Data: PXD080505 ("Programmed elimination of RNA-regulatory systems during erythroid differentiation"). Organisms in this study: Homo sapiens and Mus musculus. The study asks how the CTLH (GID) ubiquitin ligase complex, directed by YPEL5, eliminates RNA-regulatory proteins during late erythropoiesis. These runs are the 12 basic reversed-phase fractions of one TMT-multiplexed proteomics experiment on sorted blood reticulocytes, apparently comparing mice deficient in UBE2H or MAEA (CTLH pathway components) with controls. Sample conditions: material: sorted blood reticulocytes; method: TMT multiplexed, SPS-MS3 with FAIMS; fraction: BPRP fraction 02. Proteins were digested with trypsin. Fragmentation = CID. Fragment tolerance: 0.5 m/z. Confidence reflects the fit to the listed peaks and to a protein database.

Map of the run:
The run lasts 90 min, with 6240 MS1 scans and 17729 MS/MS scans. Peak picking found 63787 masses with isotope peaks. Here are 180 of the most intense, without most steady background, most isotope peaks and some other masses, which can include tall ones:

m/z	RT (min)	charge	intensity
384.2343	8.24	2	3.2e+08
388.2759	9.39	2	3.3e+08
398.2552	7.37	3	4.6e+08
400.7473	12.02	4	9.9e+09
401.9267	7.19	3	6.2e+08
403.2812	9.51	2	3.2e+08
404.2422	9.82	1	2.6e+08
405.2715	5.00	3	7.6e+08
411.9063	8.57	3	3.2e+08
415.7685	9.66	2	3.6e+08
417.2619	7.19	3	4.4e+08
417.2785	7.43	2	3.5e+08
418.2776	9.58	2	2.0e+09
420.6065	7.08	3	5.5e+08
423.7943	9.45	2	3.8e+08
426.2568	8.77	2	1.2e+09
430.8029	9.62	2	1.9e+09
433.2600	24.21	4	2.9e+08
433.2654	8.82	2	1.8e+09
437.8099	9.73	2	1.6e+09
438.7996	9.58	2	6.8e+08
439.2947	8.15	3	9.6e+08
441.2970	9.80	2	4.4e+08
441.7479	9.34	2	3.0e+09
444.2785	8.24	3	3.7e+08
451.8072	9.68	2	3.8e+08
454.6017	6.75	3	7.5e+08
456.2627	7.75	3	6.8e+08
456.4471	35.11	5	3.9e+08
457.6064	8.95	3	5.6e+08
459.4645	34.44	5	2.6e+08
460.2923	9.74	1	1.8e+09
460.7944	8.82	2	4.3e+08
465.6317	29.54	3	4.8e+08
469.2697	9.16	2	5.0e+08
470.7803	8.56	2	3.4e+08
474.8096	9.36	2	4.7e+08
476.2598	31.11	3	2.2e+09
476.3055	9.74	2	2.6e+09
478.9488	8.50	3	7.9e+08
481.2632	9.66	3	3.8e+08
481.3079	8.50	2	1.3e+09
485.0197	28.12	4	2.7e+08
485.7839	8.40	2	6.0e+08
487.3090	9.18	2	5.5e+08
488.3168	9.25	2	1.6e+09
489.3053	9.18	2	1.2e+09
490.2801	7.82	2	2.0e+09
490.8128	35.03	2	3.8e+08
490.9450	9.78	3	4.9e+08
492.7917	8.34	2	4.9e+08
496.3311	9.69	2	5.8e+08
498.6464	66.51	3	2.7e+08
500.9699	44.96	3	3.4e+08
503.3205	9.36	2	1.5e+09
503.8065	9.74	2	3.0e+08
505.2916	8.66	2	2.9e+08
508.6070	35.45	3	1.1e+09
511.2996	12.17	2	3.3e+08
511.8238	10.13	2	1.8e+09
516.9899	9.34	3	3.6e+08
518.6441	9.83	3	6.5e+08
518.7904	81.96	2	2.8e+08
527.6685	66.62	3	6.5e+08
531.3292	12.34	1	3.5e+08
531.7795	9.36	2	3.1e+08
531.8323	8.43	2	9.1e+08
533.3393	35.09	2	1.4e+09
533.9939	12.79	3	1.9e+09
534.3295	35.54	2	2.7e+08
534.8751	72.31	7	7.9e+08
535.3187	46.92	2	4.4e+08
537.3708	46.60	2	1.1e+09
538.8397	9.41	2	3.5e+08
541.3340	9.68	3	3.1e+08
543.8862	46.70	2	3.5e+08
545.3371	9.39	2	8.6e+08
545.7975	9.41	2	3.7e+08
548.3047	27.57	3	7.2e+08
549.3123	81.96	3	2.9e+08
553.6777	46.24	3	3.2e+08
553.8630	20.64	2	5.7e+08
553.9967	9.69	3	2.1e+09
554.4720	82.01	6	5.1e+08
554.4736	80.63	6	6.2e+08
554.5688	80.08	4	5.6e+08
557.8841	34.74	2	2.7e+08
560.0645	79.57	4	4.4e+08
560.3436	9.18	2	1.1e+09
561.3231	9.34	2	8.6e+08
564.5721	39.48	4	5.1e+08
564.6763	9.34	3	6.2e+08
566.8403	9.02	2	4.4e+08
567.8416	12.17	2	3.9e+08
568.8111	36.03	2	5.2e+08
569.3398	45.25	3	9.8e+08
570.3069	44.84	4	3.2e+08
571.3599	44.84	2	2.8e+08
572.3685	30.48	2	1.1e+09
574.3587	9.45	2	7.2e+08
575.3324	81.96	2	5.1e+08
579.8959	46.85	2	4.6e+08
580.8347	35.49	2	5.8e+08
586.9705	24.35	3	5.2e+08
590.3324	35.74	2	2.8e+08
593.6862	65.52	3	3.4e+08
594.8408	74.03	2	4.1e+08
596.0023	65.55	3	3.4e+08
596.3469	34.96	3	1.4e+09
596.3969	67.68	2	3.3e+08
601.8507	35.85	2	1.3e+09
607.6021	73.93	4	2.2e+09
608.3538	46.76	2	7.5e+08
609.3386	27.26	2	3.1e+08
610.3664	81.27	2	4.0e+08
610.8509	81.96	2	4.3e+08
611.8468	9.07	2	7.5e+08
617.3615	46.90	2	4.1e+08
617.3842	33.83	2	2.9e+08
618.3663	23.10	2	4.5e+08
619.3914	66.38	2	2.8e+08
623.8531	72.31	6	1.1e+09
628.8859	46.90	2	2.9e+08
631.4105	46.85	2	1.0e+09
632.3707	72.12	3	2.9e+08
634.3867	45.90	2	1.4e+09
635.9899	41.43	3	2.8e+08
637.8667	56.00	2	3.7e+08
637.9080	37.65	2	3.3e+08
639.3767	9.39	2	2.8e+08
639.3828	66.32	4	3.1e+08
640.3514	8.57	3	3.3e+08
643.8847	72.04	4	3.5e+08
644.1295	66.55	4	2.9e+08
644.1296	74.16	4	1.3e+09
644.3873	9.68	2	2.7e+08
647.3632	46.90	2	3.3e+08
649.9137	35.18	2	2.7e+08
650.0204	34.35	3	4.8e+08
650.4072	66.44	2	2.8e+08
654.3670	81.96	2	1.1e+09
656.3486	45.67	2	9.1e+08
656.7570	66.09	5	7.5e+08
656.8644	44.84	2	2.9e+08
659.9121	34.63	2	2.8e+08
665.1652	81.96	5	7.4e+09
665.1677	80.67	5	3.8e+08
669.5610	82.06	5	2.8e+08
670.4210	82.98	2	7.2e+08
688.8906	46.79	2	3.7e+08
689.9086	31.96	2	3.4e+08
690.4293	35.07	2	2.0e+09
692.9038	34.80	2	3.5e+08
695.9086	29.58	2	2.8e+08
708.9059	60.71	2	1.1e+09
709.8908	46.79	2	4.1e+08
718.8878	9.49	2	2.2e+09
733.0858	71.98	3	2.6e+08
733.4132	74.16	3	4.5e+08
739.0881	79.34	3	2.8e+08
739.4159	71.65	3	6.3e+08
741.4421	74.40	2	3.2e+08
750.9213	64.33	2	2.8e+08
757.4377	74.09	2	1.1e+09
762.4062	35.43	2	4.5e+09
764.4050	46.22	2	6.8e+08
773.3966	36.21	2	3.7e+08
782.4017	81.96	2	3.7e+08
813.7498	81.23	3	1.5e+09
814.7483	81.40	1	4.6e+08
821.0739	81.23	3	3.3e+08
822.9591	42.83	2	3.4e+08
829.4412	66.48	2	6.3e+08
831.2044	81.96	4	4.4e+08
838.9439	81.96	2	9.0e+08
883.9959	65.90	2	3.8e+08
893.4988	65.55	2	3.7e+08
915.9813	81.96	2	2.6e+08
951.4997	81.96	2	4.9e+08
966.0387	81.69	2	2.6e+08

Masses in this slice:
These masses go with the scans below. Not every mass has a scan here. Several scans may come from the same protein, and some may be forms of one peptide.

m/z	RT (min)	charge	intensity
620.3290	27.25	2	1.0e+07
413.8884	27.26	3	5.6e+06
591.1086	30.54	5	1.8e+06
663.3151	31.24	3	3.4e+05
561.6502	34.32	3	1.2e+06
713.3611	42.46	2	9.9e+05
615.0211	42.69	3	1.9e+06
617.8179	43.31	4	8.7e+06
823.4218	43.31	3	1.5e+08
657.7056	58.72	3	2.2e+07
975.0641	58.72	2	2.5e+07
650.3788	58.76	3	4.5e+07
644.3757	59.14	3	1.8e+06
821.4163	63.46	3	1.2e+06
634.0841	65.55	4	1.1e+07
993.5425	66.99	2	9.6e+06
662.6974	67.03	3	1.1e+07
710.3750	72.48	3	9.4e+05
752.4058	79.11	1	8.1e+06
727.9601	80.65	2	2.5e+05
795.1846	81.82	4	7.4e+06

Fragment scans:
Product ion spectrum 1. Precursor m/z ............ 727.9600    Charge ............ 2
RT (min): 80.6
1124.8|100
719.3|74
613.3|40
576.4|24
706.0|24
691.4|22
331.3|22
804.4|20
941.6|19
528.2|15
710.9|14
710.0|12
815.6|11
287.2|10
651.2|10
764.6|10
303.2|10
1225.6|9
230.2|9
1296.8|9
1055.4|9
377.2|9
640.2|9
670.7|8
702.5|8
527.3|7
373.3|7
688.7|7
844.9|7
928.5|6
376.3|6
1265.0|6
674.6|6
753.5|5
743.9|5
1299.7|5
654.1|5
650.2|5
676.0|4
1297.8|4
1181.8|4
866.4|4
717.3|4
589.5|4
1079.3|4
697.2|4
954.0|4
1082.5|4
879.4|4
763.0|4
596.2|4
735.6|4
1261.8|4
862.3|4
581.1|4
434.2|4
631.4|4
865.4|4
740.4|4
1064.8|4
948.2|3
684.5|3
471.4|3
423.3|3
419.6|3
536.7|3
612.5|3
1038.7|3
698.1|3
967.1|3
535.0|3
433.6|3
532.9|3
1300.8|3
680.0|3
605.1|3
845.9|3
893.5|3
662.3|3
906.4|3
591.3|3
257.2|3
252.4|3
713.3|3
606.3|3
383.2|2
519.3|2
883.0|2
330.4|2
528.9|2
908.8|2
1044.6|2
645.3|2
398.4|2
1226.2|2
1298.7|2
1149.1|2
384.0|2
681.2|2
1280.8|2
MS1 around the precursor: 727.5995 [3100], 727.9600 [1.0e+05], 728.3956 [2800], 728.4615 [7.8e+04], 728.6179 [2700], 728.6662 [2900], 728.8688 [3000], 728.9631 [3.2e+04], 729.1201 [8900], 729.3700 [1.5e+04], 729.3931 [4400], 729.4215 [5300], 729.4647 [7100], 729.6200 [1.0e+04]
Suggested sequence: [TMT6plex]-TPVILISEVVR, probability 0.99
Protein: Huntingtin (Htt, P42859)
Assignments: y2-17 (257.2); a1 (303.2); b1 (331.3); y3 (373.3); a4 (612.5); y6-18 (684.5); y6 (702.5); parent-18^2 (719.3); b5-18 (735.6); b5 (753.5); y7 (815.6); b8-18 (1064.8); y10 (1124.8); b9 (1181.8); b10 (1280.8)

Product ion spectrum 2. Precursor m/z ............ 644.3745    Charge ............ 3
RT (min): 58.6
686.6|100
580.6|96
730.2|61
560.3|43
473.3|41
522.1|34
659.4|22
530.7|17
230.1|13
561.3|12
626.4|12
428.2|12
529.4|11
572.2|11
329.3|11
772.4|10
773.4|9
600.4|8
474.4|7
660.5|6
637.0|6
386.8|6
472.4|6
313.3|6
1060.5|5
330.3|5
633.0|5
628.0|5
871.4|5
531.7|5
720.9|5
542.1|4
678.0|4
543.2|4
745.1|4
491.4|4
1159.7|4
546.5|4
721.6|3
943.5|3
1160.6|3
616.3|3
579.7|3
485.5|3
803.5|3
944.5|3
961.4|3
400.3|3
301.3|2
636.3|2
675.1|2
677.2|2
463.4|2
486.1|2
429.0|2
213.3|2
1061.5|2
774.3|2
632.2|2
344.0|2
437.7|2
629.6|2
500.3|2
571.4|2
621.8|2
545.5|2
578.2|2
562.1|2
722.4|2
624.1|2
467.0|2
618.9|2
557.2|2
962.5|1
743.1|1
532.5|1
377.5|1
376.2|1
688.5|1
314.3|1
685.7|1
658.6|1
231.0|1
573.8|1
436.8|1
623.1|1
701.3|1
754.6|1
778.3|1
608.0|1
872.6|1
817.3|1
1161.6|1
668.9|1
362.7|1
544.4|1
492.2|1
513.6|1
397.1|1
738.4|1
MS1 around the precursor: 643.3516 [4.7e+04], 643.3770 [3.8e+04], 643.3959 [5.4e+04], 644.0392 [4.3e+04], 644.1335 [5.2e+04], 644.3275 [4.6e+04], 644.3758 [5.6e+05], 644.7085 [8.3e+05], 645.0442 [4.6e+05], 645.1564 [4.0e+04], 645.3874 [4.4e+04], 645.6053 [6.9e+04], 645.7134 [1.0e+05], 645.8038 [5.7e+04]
Suggested sequence: unidentified

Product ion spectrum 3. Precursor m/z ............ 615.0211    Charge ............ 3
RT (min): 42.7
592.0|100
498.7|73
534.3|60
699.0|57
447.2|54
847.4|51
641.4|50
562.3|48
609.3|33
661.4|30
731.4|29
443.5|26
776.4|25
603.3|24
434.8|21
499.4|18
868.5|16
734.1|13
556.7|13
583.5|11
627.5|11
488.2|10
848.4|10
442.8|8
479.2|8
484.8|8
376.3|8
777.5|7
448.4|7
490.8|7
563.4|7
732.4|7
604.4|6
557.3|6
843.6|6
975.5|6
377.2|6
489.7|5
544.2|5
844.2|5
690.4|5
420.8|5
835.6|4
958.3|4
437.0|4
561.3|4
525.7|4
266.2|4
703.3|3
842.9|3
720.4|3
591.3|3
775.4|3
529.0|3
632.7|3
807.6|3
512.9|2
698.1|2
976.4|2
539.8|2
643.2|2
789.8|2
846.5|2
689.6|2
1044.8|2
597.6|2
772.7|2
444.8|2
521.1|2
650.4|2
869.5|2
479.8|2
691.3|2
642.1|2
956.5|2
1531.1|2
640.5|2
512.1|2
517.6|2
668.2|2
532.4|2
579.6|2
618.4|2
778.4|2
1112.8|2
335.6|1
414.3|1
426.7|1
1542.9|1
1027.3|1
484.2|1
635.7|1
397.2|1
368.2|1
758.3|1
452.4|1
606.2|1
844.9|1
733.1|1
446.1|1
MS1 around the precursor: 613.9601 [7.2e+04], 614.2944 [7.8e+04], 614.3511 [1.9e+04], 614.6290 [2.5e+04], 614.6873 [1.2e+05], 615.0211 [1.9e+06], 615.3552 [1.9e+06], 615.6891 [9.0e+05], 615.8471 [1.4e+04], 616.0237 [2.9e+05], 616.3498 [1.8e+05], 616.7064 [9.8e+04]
Suggested sequence: [TMT6plex]-FLLQHQADVN[Deamidated]AK[TMT6plex], probability 0.99
Protein: Ankyrin-1 (Ank1, Q02357)
Assignments: y1 (376.3); b5^2 (434.8); y2 (447.2); y2 M+1 (448.4); y7-18^2 (479.2); y7^2 (488.2); b6^2 (498.7); b7^2 (534.3); y8^2 (556.7); y3 (562.3); y3 M+1 (563.4); b8^2 (592.0); b3 (603.3); b3 M+1 (604.4); parent-18^3 (609.3); b9^2 (641.4); y4 (661.4); b10^2 (699.0); b4 (731.4); b4 M+1 (732.4); y11^2 (734.1); y5 (776.4); y5 M+1 (777.5); y6 (847.4); y6 M+1 (848.4); b5 (868.5); b5 M+1 (869.5); y7 (975.5); y7 M+1 (976.4)

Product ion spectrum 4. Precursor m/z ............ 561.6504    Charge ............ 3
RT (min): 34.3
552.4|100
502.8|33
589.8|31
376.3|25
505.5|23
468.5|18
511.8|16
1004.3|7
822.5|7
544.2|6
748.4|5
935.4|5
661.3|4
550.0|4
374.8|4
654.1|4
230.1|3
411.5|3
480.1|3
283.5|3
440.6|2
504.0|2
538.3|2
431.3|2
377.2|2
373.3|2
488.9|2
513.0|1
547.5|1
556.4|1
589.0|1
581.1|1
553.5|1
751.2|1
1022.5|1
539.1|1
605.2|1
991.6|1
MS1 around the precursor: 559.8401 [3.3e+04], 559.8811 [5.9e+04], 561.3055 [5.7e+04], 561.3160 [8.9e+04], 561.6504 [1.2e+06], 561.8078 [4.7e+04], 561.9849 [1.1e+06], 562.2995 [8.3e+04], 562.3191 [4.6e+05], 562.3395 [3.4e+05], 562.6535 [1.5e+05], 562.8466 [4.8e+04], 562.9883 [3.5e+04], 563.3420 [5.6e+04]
Suggested sequence: [TMT6plex]-QYTEAISVGEK[TMT6plex], probability 0.99
Protein: CCR4-NOT transcription complex subunit 10 (Cnot10, Q8BH15)
Assignments: y5^2 (374.8); y1 (376.3); y1 M+1 (377.2); b6^2 (468.5); b7-18^2 (502.8); y2 (505.5); b7^2 (511.8); y3-18 (544.2); b8-18^2 (552.4); b9^2 (589.8); y4 (661.3); y5 (748.4); b5 (822.5); b6 (935.4); b7 (1022.5)

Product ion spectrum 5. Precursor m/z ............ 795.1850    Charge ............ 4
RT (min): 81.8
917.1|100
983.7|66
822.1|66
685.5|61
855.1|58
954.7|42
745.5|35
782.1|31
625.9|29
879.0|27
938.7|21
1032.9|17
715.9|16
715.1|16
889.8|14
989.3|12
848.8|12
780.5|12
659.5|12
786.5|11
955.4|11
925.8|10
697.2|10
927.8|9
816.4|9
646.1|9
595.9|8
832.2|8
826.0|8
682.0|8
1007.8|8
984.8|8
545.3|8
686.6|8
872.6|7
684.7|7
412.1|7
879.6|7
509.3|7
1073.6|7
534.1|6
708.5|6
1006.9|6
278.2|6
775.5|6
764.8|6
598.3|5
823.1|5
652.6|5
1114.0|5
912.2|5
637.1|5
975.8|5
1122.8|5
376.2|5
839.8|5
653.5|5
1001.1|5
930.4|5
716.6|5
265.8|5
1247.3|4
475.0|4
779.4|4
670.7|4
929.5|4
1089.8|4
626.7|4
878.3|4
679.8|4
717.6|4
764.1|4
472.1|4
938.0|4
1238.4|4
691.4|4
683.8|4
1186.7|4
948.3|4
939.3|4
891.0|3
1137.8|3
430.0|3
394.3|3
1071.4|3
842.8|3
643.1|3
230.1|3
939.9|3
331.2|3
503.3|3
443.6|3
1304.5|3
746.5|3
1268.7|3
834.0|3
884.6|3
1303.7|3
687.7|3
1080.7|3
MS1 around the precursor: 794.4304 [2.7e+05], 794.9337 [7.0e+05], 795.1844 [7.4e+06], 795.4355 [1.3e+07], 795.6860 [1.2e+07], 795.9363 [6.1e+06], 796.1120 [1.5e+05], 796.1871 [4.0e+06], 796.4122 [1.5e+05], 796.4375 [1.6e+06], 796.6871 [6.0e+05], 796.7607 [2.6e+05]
Suggested sequence: TGASIDAVTESGLTPLHVASFMGHLPIVK[TMT6plex], probability 0.99
Protein: Ankyrin-1 (Ank1, Q02357)
Assignments: b3 (230.1); y1 (376.2); b6 (545.3); b7-18 (598.3); y15^3 (625.9); y16^3 (659.5); y4 (685.5); y4 M+1 (686.6); y17^3 or b8-18 (697.2); y11^2 (715.1); y19^3 (745.5); y5-18 (780.5); b9 (816.4); y21^3 (822.1); b17^2 (826.0); y22^3 (855.1); y14^2 (889.8); y24^3 (917.1); b20^2 or y25^3 (954.7); y26^3 (983.7); y18^2 (1073.6); b14 (1303.7)

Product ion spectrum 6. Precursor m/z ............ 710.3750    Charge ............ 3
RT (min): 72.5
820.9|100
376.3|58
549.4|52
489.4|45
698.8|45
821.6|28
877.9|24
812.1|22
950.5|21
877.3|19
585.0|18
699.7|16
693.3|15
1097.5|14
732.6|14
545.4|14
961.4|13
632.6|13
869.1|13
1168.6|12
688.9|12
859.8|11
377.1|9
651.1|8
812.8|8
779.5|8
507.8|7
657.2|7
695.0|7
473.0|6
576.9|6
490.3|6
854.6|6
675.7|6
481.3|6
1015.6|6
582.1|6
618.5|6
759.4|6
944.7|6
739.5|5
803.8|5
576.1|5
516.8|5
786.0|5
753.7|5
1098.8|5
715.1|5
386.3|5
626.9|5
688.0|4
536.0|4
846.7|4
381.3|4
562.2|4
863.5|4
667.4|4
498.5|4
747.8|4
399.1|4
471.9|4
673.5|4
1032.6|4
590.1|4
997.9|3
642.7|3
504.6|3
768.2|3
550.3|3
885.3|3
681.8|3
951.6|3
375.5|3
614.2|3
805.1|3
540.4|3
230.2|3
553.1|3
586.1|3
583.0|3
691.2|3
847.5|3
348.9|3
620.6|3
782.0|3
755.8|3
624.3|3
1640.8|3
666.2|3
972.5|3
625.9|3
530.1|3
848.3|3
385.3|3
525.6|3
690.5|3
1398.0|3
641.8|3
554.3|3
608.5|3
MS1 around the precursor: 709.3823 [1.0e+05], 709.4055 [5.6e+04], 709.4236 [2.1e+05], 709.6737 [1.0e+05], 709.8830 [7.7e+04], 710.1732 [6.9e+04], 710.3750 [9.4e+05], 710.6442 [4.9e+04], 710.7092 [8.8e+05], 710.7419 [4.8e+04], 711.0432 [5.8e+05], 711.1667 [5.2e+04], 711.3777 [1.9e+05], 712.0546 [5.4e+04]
Suggested sequence: [TMT6plex]-IMASFGNFANDNEIK[TMT6plex], probability 0.99
Protein: Huntingtin (Htt, P42859)
Assignments: y1 (376.3); y1 M+1 (377.1); y2 (489.4); y2 M+1 (490.3); y7^2 (516.8); b3 (545.4); b8^2 (549.4); b9^2 (585.0); y3 (618.5); b4 (632.6); y4 (732.6); b5 (779.5); b13-18^2 (812.1); b13^2 (820.9); b14^2 (877.9); b7 (950.5); b7 M+1 (951.6); y6 (961.4); y7 (1032.6); b8 (1097.5); b9 (1168.6); b13 (1640.8)

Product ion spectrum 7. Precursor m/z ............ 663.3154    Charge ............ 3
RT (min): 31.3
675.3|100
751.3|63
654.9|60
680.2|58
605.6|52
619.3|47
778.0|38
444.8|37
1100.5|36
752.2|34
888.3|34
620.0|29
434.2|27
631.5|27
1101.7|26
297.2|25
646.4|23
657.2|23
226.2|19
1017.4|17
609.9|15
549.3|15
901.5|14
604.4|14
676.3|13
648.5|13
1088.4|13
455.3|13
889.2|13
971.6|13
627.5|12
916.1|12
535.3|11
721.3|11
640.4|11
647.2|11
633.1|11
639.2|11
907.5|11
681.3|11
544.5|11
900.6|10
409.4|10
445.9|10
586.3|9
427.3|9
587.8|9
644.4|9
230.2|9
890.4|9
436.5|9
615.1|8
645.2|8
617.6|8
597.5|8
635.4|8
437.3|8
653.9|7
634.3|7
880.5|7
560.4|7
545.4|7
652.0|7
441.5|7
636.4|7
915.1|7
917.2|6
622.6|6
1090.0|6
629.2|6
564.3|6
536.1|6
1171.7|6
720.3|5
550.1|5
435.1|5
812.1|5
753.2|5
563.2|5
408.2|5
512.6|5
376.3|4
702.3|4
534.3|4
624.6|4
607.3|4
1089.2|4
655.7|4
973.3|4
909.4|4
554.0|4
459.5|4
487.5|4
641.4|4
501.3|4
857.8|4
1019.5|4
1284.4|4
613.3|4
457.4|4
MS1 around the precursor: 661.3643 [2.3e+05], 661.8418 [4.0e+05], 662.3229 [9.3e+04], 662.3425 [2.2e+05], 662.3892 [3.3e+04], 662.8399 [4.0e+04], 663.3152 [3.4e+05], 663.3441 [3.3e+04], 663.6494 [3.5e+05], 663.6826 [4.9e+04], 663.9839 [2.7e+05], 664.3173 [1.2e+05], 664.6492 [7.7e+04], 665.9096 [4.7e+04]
Suggested sequence: [TMT6plex]-SWTAPQAEHAMDC[Carbamidomethyl]VR, probability 0.99
Protein: Clustered mitochondria protein homolog (Cluh, Q5SW19)
Assignments: y3 (434.2); y3 M+1 (435.1); y7^2 (444.8); y4 (549.3); b3-18 (586.3); b3 (604.4); b9^2 (619.3); b10^2 (654.9); y11^2 (657.2); b4 (675.3); b4 M+1 (676.3); y5 (680.2); y5 M+1 (681.3); b11^2 (720.3); y6 (751.3); y6 M+1 (752.2); b12^2 (778.0); b13^2 (857.8); y7 (888.3); y7 M+1 (889.2); b14^2 (907.5); b7 (971.6); y8 (1017.4); y9 (1088.4); y9 M+1 (1089.2); b8 (1100.5); b8 M+1 (1101.7)

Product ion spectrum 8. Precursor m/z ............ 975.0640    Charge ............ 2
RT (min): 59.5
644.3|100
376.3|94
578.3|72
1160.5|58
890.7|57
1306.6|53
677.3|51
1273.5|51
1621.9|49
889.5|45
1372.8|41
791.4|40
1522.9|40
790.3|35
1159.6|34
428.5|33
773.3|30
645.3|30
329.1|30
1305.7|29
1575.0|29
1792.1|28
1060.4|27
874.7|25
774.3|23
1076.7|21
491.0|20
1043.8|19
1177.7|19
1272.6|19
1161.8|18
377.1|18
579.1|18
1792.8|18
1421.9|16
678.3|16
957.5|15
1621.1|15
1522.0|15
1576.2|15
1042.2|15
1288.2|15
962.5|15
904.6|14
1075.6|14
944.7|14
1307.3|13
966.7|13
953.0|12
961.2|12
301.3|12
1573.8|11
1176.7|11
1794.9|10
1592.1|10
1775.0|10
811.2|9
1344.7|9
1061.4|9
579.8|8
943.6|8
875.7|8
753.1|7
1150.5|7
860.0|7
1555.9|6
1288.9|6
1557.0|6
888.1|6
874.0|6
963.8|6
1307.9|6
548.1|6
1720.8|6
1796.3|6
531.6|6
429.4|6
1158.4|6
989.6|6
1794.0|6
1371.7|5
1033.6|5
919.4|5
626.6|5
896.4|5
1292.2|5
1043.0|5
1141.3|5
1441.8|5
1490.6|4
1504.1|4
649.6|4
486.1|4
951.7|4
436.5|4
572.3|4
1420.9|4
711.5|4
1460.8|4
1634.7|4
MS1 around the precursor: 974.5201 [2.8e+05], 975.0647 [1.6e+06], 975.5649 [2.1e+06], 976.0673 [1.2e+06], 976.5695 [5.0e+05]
Suggested sequence: [TMT6plex]-VVTDETSVVLVSDK[TMT6plex], probability 0.99
Protein: Ankyrin-1 (Ank1, Q02357)
Assignments: a1 (301.3); b1 (329.1); y1 (376.3); y3 (578.3); y3 M+1 (579.1); y9-18^2 (579.8); b4 (644.3); b4 M+1 (645.3); y4 (677.3); y4 M+1 (678.3); b5 (773.3); y5 (790.3); y6 (889.5); b8 (1060.4); b8 M+1 (1061.4); y8 (1075.6); b9 (1159.6); y9 (1176.7); b10 (1272.6); y10 (1305.7); b11 (1371.7); b13-18 (1555.9); b13-18 M+1 (1557.0); b13 (1573.8)

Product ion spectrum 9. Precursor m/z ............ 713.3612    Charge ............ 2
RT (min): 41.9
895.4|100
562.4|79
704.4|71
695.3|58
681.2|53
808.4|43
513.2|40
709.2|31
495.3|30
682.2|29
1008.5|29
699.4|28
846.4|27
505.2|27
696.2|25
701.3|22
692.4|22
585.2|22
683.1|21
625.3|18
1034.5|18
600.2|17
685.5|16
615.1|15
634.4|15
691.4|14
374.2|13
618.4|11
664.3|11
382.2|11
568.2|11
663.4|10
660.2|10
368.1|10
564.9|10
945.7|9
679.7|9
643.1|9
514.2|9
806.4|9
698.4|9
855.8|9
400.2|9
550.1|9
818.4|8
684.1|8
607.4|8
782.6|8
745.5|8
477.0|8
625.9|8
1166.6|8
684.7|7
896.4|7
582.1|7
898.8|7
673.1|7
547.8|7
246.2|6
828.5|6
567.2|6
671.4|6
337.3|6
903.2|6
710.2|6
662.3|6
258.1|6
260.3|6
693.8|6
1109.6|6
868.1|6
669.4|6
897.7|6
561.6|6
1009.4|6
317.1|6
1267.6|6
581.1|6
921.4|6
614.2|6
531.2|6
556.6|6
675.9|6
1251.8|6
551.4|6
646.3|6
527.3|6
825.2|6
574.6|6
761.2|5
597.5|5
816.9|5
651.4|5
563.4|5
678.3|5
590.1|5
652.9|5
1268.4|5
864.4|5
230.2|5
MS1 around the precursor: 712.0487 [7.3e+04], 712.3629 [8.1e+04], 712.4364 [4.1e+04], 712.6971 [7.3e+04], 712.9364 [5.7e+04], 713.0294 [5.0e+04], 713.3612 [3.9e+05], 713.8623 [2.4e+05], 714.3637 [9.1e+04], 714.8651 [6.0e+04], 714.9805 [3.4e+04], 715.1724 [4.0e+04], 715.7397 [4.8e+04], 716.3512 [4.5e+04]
Suggested sequence: not identified

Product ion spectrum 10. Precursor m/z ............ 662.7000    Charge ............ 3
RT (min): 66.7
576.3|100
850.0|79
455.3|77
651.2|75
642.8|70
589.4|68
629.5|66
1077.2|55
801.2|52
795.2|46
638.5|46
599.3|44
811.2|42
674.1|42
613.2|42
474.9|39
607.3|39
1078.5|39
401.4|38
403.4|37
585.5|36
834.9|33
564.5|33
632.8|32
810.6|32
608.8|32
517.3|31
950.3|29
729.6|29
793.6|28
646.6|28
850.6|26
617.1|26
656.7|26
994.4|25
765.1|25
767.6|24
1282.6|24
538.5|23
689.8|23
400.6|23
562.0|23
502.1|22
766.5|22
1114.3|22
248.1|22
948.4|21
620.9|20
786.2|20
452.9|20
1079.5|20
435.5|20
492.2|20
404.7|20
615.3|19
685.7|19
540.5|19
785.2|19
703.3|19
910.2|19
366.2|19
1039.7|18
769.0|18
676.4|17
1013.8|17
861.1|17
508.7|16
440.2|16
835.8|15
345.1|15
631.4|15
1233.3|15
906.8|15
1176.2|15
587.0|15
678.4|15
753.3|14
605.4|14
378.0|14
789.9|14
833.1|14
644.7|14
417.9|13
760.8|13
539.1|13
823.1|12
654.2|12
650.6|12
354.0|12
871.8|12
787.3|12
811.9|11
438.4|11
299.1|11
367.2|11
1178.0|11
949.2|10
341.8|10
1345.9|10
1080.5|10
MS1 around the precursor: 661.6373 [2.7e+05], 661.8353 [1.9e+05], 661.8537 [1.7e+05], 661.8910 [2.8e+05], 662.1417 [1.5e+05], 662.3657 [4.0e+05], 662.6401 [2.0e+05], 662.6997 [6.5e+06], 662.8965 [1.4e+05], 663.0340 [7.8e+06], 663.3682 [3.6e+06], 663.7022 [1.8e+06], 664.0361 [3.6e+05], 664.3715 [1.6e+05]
Suggested sequence: [TMT6plex]-DYVIDLEVGSQHLIR, probability 0.99
Protein: DNA replication complex GINS protein SLD5 (Gins4, Q99LZ3)
Assignments: b1 (345.1); y3 (401.4); y8^2 (455.3); y4 (538.5); b7^2 (539.1); y10^2 (576.3); b3 (607.3); y6 (753.3); b12^2 (793.6); y7 (810.6); b13^2 (850.0); b14^2 (906.8); b6 (948.4); b6 M+1 (949.2)

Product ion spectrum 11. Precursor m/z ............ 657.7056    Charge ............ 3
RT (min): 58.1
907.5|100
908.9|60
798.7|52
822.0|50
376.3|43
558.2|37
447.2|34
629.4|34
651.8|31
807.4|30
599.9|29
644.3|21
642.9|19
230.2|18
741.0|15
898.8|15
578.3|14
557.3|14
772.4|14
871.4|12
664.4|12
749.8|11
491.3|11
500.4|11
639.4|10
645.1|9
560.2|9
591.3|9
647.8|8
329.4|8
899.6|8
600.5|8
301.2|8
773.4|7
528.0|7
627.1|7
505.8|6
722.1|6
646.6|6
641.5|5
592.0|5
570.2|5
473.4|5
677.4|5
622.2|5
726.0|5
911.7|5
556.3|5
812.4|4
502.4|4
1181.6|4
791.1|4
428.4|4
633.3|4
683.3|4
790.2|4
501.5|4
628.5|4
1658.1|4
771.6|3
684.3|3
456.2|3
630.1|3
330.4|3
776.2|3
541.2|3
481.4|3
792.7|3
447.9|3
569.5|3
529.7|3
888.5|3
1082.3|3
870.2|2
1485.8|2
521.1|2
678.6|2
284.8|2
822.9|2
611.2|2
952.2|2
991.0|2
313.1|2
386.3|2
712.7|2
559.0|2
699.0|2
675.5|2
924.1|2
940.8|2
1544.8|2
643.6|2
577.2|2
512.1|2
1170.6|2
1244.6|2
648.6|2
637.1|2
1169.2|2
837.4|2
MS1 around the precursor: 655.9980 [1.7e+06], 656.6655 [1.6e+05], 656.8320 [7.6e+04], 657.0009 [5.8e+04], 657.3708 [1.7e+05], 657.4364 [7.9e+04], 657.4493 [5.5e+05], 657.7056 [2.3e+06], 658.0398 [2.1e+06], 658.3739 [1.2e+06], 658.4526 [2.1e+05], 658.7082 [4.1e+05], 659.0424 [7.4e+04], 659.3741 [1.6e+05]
Against scan 8, the neutral mass is about 21.98 Da heavier. Recurring here: scan 8's b1, b4 and y1. Shifted by that mass: that scan's y5 to 812.4, y6 to 911.7.
Suggested sequence: [TMT6plex]-VVTDETSVVLVSDK[TMT6plex] and a sodium ion in place of a proton (+21.982 Da), position not fixed by the fragments, probability 0.90
Protein: Ankyrin-1 (Ank1, Q02357)
Assignments: b1 (329.4); y1 (376.3); b2 (428.4); b7^2 (481.4); y7^2 (505.8); y9-17^2 or y9-18^2 (591.3); y9^2 (599.9); b4 (644.3); b4 M+1 (645.1); parent-18^3 (651.8); y10^2 (664.4); b11-18^2 (677.4); y11^2 (722.1); y12^2 (772.4); b13^2 (798.7); y5 (812.4); y13^2 (822.0); y6 (911.7)

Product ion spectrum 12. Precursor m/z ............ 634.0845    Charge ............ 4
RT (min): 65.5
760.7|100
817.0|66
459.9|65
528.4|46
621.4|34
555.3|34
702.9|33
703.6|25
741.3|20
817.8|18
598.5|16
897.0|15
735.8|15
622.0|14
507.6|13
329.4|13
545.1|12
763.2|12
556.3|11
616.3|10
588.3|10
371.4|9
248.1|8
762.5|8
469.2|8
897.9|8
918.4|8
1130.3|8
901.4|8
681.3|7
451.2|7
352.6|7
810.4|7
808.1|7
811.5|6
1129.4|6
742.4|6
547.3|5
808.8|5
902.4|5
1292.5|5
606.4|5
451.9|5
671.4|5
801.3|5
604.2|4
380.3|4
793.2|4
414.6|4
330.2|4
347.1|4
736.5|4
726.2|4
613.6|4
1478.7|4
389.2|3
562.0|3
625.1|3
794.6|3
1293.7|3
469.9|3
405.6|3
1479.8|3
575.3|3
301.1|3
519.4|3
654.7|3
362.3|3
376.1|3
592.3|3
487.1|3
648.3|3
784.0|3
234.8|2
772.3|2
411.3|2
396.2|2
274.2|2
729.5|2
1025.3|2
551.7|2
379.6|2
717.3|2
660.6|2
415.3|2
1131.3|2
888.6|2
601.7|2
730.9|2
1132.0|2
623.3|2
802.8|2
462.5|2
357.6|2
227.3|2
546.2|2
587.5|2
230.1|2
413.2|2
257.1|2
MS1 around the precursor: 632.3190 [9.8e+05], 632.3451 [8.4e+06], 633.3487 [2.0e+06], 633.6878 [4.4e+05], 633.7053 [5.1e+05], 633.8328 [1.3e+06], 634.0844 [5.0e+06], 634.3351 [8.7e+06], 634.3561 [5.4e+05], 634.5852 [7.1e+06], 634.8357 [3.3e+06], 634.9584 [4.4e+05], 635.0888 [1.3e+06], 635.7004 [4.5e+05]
Suggested sequence: no reliable match

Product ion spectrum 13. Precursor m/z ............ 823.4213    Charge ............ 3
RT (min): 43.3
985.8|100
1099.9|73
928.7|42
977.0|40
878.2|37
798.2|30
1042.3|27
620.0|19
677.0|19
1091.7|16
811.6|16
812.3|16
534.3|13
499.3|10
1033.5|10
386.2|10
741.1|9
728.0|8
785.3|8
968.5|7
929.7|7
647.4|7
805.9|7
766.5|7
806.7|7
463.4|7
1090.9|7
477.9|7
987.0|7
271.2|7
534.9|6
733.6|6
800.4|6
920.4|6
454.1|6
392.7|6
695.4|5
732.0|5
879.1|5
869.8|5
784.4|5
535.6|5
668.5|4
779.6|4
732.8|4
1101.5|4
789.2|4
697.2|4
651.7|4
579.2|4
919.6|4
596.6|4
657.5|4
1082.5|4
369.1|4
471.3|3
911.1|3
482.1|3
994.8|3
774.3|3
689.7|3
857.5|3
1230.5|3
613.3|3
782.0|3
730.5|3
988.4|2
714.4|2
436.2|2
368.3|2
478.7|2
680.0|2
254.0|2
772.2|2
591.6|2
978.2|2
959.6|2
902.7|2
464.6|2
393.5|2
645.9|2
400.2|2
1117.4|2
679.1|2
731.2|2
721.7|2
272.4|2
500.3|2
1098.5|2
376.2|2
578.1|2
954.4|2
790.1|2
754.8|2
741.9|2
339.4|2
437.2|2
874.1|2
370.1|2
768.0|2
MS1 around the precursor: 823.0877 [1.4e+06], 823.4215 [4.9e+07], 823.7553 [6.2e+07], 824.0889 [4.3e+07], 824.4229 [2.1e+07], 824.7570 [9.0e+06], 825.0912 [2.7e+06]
Suggested sequence: NGVDINTC[Carbamidomethyl]NQNGLNGLHLASK[TMT6plex], probability 0.99
Protein: Ankyrin-1 (Ank1, Q02357)
Assignments: b3 (271.2); b4-17 (369.1); b4 (386.2); y2 (463.4); b5 (499.3); b5 M+1 (500.3); y3 (534.3); b6 (613.3); y10^2 (620.0); y4 (647.4); y11^2 (677.0); b7 (714.4); y12^2 (741.1); y5 (784.4); y13^2 (798.2); y14^2 (878.2); y15^2 (928.7); y16-18^2 or y16-17^2 (977.0); y16^2 (985.8); b9 (988.4); y17-18^2 or y17-17^2 (1033.5); y17^2 (1042.3); y18^2 (1099.9); b11 (1230.5)

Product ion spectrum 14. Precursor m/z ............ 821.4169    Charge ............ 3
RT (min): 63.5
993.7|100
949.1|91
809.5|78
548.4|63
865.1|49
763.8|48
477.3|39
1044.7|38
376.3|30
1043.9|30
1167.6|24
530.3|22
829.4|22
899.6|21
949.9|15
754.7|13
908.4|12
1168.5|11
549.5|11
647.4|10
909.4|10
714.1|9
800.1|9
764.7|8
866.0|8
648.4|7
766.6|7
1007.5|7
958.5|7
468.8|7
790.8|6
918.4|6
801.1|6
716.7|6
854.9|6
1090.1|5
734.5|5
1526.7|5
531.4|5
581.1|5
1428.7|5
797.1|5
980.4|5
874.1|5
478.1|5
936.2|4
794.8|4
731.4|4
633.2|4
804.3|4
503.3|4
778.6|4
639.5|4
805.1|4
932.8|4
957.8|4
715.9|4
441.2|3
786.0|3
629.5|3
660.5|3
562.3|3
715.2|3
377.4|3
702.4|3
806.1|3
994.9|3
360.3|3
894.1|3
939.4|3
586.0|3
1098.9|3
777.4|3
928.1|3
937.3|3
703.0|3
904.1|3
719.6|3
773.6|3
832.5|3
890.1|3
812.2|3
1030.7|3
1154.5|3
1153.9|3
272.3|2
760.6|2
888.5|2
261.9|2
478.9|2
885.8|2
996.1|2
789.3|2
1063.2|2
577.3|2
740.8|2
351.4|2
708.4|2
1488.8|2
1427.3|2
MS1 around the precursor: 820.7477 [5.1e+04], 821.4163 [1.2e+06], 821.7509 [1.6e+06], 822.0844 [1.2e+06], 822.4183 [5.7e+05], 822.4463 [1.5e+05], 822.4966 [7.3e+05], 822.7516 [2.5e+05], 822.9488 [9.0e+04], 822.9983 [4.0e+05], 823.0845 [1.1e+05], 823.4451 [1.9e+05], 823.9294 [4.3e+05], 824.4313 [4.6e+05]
Suggested sequence: [TMT6plex]-EYVDEAAC[Carbamidomethyl]PYVMASVATK[TMT6plex], probability 0.99
Protein: Eukaryotic translation initiation factor 2-alpha kinase 1 (Eif2ak1, Q9Z2R9)
Assignments: y1 (376.3); y1 M+1 (377.4); y2 (477.3); y2 M+1 (478.1); y3-18 (530.3); y3 (548.4); y3 M+1 (549.5); y4-18 (629.5); y4 (647.4); b10^2 (714.1); y5 (734.5); b11^2 or y12^2 (763.8); b12^2 (829.4); b13^2 (865.1); b14-18^2 (899.6); b14^2 (908.4); b15-18^2 (949.1); b16^2 (993.7); b7 (1007.5); b17^2 (1043.9); b8 (1167.6); b8 M+1 (1168.5); b11 (1526.7)

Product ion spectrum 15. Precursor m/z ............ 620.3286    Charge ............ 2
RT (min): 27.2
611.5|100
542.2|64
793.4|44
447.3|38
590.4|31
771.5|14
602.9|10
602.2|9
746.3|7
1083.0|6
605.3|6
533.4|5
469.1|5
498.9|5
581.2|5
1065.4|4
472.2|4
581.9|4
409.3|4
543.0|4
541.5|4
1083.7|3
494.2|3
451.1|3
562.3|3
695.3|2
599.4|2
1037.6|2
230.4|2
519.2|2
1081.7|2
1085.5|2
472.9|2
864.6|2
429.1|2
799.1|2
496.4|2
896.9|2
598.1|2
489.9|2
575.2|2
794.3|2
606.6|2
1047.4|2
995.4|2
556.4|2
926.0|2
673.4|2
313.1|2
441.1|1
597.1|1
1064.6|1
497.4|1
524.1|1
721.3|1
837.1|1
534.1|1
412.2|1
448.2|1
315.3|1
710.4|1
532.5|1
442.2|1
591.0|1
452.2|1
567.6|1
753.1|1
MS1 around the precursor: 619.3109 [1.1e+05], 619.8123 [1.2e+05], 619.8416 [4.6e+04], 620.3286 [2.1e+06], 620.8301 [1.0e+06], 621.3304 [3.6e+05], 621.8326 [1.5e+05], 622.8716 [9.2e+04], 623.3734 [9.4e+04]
Suggested sequence: [TMT6plex]-LEALDANSR and a sodium ion in place of a proton (+21.982 Da), position not fixed by the fragments, probability 0.90
Protein: Clathrin light chain A (Clta, O08585)
Assignments: y4 (447.3); y4 M+1 (448.2); b2 (494.2); y5 (562.3); parent-18^2 (611.5); y7 (746.3); b5 (793.4); b5 M+1 (794.3); a8 (1037.6); b8 (1065.4)

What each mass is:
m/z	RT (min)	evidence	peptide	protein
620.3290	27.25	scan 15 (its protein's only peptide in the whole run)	[TMT6plex]-LEALDANSR + a sodium ion in place of a proton (+21.982 Da) (site open)	Clta (rests on one peptide)
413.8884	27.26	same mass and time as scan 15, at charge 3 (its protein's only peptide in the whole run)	[TMT6plex]-LEALDANSR, carrying a sodium ion in place of a proton (+21.982 Da) at an undetermined site	Clta (rests on one peptide)
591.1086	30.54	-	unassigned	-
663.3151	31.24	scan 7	[TMT6plex]-SWTAPQAEHAMDC[Carbamidomethyl]VR	Cluh
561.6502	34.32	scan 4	[TMT6plex]-QYTEAISVGEK[TMT6plex]	Cnot10
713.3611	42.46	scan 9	unassigned	-
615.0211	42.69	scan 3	[TMT6plex]-FLLQHQADVN[Deamidated]AK[TMT6plex]	Ank1
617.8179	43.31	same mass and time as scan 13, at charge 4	NGVDINTC[Carbamidomethyl]NQNGLNGLHLASK[TMT6plex]	Ank1
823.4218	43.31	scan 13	NGVDINTC[Carbamidomethyl]NQNGLNGLHLASK[TMT6plex]	Ank1
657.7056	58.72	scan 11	[TMT6plex]-VVTDETSVVLVSDK[TMT6plex], carrying a sodium ion in place of a proton (+21.982 Da) at an undetermined site	Ank1
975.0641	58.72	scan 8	[TMT6plex]-VVTDETSVVLVSDK[TMT6plex]	Ank1
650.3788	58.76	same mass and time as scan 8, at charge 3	[TMT6plex]-VVTDETSVVLVSDK[TMT6plex]	Ank1
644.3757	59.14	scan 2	unassigned	-
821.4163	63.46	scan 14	[TMT6plex]-EYVDEAAC[Carbamidomethyl]PYVMASVATK[TMT6plex]	Eif2ak1
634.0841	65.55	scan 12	unassigned	-
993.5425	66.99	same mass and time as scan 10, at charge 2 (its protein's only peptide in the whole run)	[TMT6plex]-DYVIDLEVGSQHLIR	Gins4 (rests on one peptide)
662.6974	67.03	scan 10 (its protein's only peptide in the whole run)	[TMT6plex]-DYVIDLEVGSQHLIR	Gins4 (rests on one peptide)
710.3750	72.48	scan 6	[TMT6plex]-IMASFGNFANDNEIK[TMT6plex]	Htt
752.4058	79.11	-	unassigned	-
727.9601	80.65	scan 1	[TMT6plex]-TPVILISEVVR	Htt
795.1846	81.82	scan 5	TGASIDAVTESGLTPLHVASFMGHLPIVK[TMT6plex]	Ank1

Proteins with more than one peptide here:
- Scans 1 and 6: 2 peptides of Huntingtin (Htt, P42859). These scans cover residues 214-228 and 2669-2679 of its 3119 residues.
- Scans 3, 5, 8, 11 and 13: 4 peptides of Ankyrin-1 (Ank1, Q02357). These scans cover residues 30-50, 389-417, 715-726 and 784-797 of its 1862 residues.